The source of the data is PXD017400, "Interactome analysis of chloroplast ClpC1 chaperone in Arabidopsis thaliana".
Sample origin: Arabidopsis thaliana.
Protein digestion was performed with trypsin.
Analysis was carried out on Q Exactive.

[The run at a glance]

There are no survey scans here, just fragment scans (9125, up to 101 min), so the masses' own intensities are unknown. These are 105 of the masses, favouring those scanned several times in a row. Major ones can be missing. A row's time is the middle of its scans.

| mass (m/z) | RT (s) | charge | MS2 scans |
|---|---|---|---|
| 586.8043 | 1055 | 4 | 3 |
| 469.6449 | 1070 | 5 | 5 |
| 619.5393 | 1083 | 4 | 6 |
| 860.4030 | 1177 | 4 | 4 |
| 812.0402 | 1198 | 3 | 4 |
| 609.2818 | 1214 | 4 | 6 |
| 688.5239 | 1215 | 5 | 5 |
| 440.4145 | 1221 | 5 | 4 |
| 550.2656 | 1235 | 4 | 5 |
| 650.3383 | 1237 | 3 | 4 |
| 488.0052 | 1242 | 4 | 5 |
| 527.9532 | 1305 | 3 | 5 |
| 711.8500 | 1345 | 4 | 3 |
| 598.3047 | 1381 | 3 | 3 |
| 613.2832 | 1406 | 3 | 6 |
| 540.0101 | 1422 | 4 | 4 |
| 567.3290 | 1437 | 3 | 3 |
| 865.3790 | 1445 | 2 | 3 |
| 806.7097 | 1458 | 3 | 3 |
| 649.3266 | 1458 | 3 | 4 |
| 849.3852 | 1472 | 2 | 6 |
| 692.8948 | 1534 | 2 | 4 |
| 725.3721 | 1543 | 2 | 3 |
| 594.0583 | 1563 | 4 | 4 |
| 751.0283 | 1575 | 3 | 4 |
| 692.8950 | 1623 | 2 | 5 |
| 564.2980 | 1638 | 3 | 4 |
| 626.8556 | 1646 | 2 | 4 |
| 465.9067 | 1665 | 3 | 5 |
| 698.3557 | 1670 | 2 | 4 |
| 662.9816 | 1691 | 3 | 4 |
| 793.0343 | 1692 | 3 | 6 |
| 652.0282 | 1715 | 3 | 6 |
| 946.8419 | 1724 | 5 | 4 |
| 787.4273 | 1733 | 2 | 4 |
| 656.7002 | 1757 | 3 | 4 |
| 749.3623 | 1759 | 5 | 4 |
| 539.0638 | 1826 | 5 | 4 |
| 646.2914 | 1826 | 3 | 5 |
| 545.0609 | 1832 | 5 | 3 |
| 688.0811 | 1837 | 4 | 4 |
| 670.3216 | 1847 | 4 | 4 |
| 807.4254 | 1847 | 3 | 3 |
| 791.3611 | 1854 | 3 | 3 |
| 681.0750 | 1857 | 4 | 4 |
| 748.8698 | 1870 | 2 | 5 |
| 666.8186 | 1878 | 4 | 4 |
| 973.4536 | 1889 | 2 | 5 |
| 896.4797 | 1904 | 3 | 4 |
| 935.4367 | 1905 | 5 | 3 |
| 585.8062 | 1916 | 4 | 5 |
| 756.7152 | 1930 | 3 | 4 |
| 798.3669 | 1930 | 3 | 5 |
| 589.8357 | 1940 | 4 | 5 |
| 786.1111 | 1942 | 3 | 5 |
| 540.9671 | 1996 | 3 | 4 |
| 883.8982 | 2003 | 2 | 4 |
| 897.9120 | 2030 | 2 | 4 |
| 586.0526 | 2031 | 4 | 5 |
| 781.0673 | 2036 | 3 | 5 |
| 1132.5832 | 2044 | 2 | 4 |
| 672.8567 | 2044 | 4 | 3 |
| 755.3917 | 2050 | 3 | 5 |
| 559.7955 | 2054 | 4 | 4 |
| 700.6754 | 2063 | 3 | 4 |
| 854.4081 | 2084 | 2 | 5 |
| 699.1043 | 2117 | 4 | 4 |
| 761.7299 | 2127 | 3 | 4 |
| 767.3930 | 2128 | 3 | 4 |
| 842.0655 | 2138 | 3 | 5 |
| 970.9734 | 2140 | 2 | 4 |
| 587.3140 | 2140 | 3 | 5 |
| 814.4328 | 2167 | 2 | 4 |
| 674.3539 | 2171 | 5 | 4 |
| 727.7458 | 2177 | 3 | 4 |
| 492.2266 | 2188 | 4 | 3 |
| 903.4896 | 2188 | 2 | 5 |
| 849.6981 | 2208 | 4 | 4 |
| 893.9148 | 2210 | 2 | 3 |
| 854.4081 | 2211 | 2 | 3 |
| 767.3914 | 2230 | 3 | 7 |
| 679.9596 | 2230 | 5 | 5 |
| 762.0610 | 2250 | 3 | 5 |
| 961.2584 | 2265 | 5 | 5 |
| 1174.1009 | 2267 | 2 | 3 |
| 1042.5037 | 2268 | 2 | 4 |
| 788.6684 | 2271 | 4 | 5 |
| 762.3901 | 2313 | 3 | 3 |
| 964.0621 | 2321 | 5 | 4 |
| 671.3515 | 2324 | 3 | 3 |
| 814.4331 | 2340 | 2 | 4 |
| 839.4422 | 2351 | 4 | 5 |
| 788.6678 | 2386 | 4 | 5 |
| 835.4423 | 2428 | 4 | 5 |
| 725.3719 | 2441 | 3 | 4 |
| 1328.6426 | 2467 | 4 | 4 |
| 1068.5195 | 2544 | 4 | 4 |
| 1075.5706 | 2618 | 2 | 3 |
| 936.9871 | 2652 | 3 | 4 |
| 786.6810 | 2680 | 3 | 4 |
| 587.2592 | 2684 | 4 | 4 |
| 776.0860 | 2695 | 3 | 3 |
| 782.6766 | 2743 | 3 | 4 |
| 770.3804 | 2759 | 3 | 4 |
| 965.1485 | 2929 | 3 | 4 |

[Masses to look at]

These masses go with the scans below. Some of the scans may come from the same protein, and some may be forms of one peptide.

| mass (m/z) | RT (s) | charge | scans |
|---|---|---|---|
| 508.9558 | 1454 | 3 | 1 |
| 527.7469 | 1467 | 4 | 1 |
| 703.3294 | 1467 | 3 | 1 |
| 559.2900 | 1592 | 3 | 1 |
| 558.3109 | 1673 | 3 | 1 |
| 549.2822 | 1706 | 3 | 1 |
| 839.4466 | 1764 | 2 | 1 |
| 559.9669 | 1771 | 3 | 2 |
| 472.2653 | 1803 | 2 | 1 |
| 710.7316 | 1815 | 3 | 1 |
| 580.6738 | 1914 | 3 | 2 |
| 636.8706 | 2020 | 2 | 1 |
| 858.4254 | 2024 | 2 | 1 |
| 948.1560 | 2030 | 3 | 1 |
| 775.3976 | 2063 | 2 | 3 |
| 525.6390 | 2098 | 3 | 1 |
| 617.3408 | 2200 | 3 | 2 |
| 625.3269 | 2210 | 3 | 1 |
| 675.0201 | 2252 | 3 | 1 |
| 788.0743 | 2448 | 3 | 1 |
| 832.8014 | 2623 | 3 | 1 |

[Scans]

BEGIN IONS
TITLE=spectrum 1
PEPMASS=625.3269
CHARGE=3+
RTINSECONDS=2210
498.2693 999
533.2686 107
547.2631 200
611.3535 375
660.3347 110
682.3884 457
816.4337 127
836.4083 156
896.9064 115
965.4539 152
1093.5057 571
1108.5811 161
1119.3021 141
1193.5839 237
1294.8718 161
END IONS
Call: LELQQSLEQVALPEPR + an aluminium ion in place of three protons (+23.958 Da) (site open)
Estimated confidence: 0.40
From: At1g63610 (F24D7.19, Q9CAC8), if the peptide is right
Assignments:
498.2693,y4
611.3535,y5
682.3884,y6
836.4083,b7
965.4539,b8
1093.5057,b9

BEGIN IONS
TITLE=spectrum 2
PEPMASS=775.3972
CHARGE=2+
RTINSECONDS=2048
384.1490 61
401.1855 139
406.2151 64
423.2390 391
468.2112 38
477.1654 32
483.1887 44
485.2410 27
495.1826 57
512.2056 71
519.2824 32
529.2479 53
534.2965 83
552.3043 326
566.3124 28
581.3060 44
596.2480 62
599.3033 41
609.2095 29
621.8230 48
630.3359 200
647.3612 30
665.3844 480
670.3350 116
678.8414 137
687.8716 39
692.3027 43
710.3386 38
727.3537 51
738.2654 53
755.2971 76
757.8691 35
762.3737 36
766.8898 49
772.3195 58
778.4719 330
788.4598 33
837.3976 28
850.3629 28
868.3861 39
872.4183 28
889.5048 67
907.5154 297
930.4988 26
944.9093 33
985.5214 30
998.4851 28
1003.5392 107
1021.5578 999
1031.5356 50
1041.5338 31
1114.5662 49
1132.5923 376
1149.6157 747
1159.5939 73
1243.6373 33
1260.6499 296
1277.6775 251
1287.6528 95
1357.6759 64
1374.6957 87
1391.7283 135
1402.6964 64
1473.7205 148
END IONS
Call: SANQQNEILEYLK
Estimated confidence: 0.99
From: At1g63610 (F24D7.19, Q9CAC8)
Assignments:
384.1490,b4-NH3
512.2056,b5-NH3
519.2824,int. ILEY
534.2965,y4-H2O
552.3043,y4
566.3124,y9-H2O^2
630.3359,y10-H2O^2
665.3844,y5
755.2971,b7-NH3
766.8898,p-NH3^2
772.3195,b7
778.4719,y6
868.3861,b8-NH3
889.5048,y7-H2O
907.5154,y7
998.4851,b9
1003.5392,y8-H2O
1021.5578,y8
1132.5923,y9-NH3
1149.6157,y9
1260.6499,y10-NH3
1277.6775,y10
1374.6957,y11-NH3
1391.7283,y11

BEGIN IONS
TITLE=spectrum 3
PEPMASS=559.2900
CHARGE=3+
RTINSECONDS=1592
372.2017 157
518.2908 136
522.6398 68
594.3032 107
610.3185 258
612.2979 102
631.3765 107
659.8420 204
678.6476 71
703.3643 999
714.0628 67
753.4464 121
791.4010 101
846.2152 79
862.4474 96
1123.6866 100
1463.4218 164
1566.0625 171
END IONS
Call: NGVSVTIFDSGRGPGGR
Estimated confidence: 0.90
From: FAD/NAD(P)-binding oxidoreductase family protein (C24_LOCUS4625, A0A5S9WQ23)
Assignments:
372.2017,y8^2
610.3185,y12^2
659.8420,y13^2
703.3643,y14^2

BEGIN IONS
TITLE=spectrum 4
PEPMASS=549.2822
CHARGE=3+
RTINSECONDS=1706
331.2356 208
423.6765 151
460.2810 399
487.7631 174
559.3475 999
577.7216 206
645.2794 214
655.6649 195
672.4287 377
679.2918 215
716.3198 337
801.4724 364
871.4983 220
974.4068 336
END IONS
Call: GSKQDEAEEIVELAK
Estimated confidence: 0.99
From: Small ribosomal subunit protein mS79 (rPPR3b) (At3g13160, Q9LK57)
Assignments:
331.2356,y3
460.2810,y4
559.3475,y5
645.2794,b6
672.4287,y6
716.3198,b7
801.4724,y7
974.4068,b9

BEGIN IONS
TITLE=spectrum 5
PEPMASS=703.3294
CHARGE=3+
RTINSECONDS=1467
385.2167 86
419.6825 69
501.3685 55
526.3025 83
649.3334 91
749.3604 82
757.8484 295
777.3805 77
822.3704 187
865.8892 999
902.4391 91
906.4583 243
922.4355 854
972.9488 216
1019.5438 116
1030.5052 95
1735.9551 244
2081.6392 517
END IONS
Call: YTISEGGEGHRDWVSC[+57.0215]VR
Estimated confidence: 0.90
From: Small ribosomal subunit protein RACK1z (RACK1A, O24456)
Assignments:
757.8484,y13^2
822.3704,y14^2
865.8892,y15^2
922.4355,y16^2
972.9488,y17^2

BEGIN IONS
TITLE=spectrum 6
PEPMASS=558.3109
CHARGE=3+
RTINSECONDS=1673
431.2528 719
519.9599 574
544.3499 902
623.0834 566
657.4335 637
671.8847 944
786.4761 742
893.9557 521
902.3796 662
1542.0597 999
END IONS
Call: DSKVEEAKELIGQVK
Estimated confidence: 0.90
From: Small ribosomal subunit protein mS86 (rPPR1) (PPR336, Q8LE47)
Assignments:
544.3499,y5
657.4335,y6
671.8847,y12^2
786.4761,y7

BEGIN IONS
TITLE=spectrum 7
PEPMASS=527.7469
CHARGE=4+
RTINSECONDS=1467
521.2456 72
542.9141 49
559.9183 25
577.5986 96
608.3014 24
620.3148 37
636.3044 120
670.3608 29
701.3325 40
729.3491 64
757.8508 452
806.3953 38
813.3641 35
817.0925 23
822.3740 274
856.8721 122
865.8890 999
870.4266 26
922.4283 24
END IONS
Same neutral mass as scan 5, at another charge and at about the same time. The peaks in common include scan 5's y13^2, y14^2, y15^2 and y16^2.
Call: YTISEGGEGHRDWVSC[+57.0215]VR
Estimated confidence: 0.99
From: Small ribosomal subunit protein RACK1z (RACK1A, O24456)
Assignments:
521.2456,y4
577.5986,y15^3
620.3148,y5
636.3044,y10^2
729.3491,y12^2
757.8508,y13^2
806.3953,y6
813.3641,y14-H2O^2
822.3740,y14^2
856.8721,y15-H2O^2
865.8890,y15^2
922.4283,y16^2

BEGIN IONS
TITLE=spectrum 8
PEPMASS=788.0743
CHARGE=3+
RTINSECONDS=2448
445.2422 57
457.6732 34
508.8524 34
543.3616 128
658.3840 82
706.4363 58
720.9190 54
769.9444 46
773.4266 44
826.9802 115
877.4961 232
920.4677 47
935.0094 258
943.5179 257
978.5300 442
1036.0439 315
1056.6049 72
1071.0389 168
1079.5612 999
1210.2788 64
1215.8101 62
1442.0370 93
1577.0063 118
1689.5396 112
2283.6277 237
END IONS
Call: GFSDSDTNVNRLLGLDDALALR
Estimated confidence: 0.99
From: Expressed protein (PDE331, Q9ZU48)
Assignments:
543.3616,y5
658.3840,y6
769.9444,y14^2
773.4266,y7
826.9802,y15^2
877.4961,y16^2
935.0094,y17^2
943.5179,y9
978.5300,y18^2
1036.0439,y19^2
1056.6049,y10
1071.0389,y20-NH3^2
1079.5612,y20^2

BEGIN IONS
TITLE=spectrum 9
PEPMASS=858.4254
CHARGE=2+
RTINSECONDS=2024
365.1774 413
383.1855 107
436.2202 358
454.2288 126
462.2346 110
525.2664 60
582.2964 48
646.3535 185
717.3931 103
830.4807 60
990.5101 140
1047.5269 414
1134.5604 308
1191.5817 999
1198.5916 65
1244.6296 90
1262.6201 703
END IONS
Call: [-17.0265]-QAVTAAGSGC[+57.0215]IAALSAER
Estimated confidence: 0.99
From: NADPH-dependent thioredoxin reductase 3 (NTRC, O22229)
Assignments:
365.1774,b4-H2O
383.1855,b4
436.2202,b5-H2O
454.2288,b5
462.2346,y4
525.2664,b6
582.2964,b7
646.3535,y6
717.3931,y7
830.4807,y8
990.5101,y9
1047.5269,y10
1134.5604,y11
1191.5817,y12
1244.6296,y13-H2O
1262.6201,y13

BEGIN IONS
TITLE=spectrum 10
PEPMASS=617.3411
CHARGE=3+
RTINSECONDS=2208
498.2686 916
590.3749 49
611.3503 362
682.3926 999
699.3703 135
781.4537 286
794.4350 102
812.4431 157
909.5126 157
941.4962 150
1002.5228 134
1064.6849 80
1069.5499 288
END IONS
Call: LELQQSLEQVALPEPR
Estimated confidence: 0.90
From: At1g63610 (F24D7.19, Q9CAC8)
Assignments:
498.2686,y4
611.3503,y5
682.3926,y6
699.3703,b6
781.4537,y7
794.4350,b7-H2O
812.4431,b7
909.5126,y8
941.4962,b8
1069.5499,b9

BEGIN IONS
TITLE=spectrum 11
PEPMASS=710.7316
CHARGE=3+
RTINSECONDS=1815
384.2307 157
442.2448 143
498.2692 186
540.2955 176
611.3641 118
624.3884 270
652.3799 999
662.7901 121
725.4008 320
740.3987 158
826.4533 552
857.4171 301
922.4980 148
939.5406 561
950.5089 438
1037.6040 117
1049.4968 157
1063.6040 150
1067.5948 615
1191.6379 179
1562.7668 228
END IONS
Call: DRAVPIPGSGLQLTNISHVR
Estimated confidence: 0.90
From: Chloroplast stem-loop binding protein of 41 kDa a, chloroplastic (CSP41A, Q9LYA9)
Assignments:
442.2448,b4
498.2692,y4
611.3641,y5
624.3884,a6
652.3799,b6
725.4008,y6
826.4533,y7
922.4980,y8-NH3
939.5406,y8
950.5089,b10
1063.6040,b11
1067.5948,y9
1191.6379,b12

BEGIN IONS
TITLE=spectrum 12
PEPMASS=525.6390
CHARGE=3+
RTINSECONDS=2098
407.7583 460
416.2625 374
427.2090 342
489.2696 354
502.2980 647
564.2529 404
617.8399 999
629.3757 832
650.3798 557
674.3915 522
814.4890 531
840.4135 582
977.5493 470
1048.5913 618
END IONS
Call: NLLSVAYK[+57.0215]NVIGAR
Estimated confidence: 0.90
From: 14-3-3-like protein GF14 omega (GRF2, Q01525) (or a close relative)
Assignments:
416.2625,y4
629.3757,y6
674.3915,y12^2
814.4890,y7
977.5493,y8
1048.5913,y9

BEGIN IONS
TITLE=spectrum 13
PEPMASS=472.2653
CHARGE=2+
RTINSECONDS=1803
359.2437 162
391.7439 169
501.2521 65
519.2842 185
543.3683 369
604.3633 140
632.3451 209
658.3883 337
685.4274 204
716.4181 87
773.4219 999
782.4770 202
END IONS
Against scan 8, the neutral mass is about 1418.69 Da lighter. Recurring here: that scan's y5, y6 and y7.
Call: GLDDALALR
Estimated confidence: 0.99
From: Expressed protein (PDE331, Q9ZU48)
Assignments:
359.2437,y3
543.3683,y5
658.3883,y6
773.4219,y7

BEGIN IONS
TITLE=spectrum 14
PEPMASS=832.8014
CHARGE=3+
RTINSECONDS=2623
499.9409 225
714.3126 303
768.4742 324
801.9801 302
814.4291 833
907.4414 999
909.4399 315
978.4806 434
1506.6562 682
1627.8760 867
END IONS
Call: GFPLVLNKPPTLAGLAFEQAAWR
Estimated confidence: 0.60
From: Septum site-determining protein minD homolog, chloroplastic (MIND1, Q9MBA2), if the peptide is right
Assignments:
814.4291,y15^2
907.4414,y7
978.4806,y8
1627.8760,y15

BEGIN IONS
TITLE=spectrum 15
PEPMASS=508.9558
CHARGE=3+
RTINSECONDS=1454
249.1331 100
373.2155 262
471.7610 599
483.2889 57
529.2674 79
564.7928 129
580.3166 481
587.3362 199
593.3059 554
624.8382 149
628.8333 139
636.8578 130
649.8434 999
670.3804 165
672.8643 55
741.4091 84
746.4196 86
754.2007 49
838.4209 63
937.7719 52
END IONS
Call: LILGADSPAIRENR
Estimated confidence: 0.90
From: Aspartate aminotransferase 3, chloroplastic (ASP3, P46644)
Assignments:
471.7610,y8^2
529.2674,y9^2
564.7928,y10^2
593.3059,y11^2
649.8434,y12^2
670.3804,b7
741.4091,y6-NH3

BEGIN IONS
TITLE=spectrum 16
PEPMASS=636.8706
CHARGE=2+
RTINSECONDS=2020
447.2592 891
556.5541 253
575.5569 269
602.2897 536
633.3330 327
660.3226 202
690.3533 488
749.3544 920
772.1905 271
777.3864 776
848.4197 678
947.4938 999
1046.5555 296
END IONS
Call: LIVVVFPSGGER
Estimated confidence: 0.90
From: Bifunctional L-3-cyanoalanine synthase/cysteine synthase D2 (CYSD2, Q9SXS7)
Assignments:
602.2897,y6
749.3544,y7
848.4197,y8
947.4938,y9
1046.5555,y10

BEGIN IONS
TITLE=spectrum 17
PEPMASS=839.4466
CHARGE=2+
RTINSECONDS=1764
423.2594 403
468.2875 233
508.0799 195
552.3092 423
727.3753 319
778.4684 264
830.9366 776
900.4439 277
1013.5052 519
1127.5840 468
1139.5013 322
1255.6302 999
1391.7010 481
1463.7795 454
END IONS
Compared with scan 2, the neutral mass is about 128.10 Da heavier. Shared peaks include that scan's y4, y6 and y11.
Call: KSANQQNEILEYLK
Estimated confidence: 0.90
From: At1g63610 (F24D7.19, Q9CAC8)
Assignments:
423.2594,y3
552.3092,y4
778.4684,y6
830.9366,p-NH3^2
1013.5052,b9
1255.6302,b11
1391.7010,y11

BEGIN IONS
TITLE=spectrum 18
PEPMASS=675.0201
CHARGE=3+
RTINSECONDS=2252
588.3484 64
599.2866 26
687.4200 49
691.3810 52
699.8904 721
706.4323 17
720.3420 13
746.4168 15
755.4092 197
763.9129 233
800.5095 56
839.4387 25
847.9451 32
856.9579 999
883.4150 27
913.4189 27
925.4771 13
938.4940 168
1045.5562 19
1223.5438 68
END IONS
Call: FYWQPTREDIVNIVSR
Estimated confidence: 0.90
From: Ribulose bisphosphate carboxylase/oxygenase activase, chloroplastic (At1g73110, A0A5S9WTY3)
Assignments:
588.3484,y5
687.4200,y6
691.3810,y12-NH3^2
699.8904,y12^2
755.4092,y13-NH3^2
763.9129,y13^2
800.5095,y7
847.9451,y14-H2O^2
856.9579,y14^2
938.4940,y15^2
1223.5438,b9

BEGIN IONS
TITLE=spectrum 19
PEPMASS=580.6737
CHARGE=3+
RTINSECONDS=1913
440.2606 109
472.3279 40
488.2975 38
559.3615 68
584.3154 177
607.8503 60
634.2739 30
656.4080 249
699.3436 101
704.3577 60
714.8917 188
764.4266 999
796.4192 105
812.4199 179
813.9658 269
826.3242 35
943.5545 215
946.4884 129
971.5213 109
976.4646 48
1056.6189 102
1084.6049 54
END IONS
Call: IVVVDRN[+0.9840]SSLPSLIAR
Estimated confidence: 0.98
From: Expressed protein (PDE331, Q9ZU48)
Assignments:
472.3279,y4
559.3615,y5
607.8503,y11^2
656.4080,y6
714.8917,y13^2
764.4266,y14^2
813.9658,y15^2
943.5545,y9
971.5213,b9
1084.6049,b10

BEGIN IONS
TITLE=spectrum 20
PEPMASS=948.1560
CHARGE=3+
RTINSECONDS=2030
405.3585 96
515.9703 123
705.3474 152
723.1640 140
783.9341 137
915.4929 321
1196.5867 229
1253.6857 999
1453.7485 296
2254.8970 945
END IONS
Call: FEDNTVTSTPAIIAEPQIPIESDKAR
Estimated confidence: 0.60
From: Transcription factor BIM2 (BIM2, Q9CAA4), if the peptide is right
Assignments:
705.3474,y6
783.9341,y14^2
915.4929,y8
1253.6857,y11
1453.7485,y13

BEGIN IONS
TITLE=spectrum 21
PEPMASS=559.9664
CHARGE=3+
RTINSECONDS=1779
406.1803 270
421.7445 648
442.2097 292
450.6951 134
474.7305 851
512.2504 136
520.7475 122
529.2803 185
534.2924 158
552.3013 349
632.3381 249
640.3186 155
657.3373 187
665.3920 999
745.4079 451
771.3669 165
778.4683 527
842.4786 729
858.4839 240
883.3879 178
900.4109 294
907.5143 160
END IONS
Relative to scan 2, the neutral mass is about 128.10 Da heavier. Recurring here: scan 2's y4, y5, y6 and y7. Shifted by that mass: scan 2's b7 to 900.4109 (b8 here).
Call: KSANQQNEILEYLK
Estimated confidence: 0.90
From: At1g63610 (F24D7.19, Q9CAC8)
Assignments:
512.2504,b5-NH3
529.2803,b5
534.2924,y4-H2O
552.3013,y4
657.3373,b6
665.3920,y5
771.3669,b7
778.4683,y6
883.3879,b8-NH3
900.4109,b8
907.5143,y7

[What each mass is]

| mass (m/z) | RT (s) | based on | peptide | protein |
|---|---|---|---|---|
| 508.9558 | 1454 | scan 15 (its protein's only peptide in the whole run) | LILGADSPAIRENR | ASP3 (rests on one peptide) |
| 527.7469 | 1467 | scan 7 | YTISEGGEGHRDWVSC[+57.0215]VR | RACK1A |
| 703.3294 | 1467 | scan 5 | YTISEGGEGHRDWVSC[+57.0215]VR | RACK1A |
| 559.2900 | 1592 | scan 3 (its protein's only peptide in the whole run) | NGVSVTIFDSGRGPGGR | FAD/NAD(P)-binding oxidoreductase family protein (A0A5S9WQ23) (rests on one peptide) |
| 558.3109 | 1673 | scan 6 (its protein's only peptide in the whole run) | DSKVEEAKELIGQVK | PPR336 (rests on one peptide) |
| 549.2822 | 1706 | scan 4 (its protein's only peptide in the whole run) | GSKQDEAEEIVELAK | At3g13160 (rests on one peptide) |
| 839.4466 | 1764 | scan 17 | KSANQQNEILEYLK | F24D7.19 |
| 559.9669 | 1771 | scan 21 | KSANQQNEILEYLK | F24D7.19 |
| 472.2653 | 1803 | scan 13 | GLDDALALR | PDE331 |
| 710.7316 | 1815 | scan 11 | DRAVPIPGSGLQLTNISHVR | CSP41A |
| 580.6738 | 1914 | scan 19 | IVVVDRN[+0.9840]SSLPSLIAR | PDE331 |
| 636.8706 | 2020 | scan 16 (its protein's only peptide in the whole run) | LIVVVFPSGGER | CYSD2 (rests on one peptide) |
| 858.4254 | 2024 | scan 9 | [-17.0265]-QAVTAAGSGC[+57.0215]IAALSAER | NTRC |
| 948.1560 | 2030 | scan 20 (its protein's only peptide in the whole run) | FEDNTVTSTPAIIAEPQIPIESDKAR (uncertain) | BIM2, if the peptide is right (rests on one peptide) |
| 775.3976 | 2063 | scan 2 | SANQQNEILEYLK | F24D7.19 |
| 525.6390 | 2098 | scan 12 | NLLSVAYK[+57.0215]NVIGAR | GRF2 (or a close relative) |
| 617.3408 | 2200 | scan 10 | LELQQSLEQVALPEPR | F24D7.19 |
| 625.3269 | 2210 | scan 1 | LELQQSLEQVALPEPR and an aluminium ion in place of three protons (+23.958 Da), position not fixed by the fragments (only a guess) | F24D7.19, if the peptide is right |
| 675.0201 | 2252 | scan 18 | FYWQPTREDIVNIVSR | Ribulose bisphosphate carboxylase/oxygenase activase, chloroplastic (A0A5S9WTY3) |
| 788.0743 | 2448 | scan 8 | GFSDSDTNVNRLLGLDDALALR | PDE331 |
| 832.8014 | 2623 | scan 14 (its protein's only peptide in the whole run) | GFPLVLNKPPTLAGLAFEQAAWR (uncertain) | MIND1, if the peptide is right (rests on one peptide) |

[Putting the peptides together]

- Scans 2, 10, 17 and 21: 3 peptides of At1g63610 (F24D7.19, Q9CAC8). These scans cover residues 164-179 and 235-248 of its 340 residues. Scan 1 may belong here too.
- Scans 8, 13 and 19: 3 peptides of Expressed protein (PDE331, Q9ZU48). These scans cover residues 103-118 and 216-237 of its 720 residues.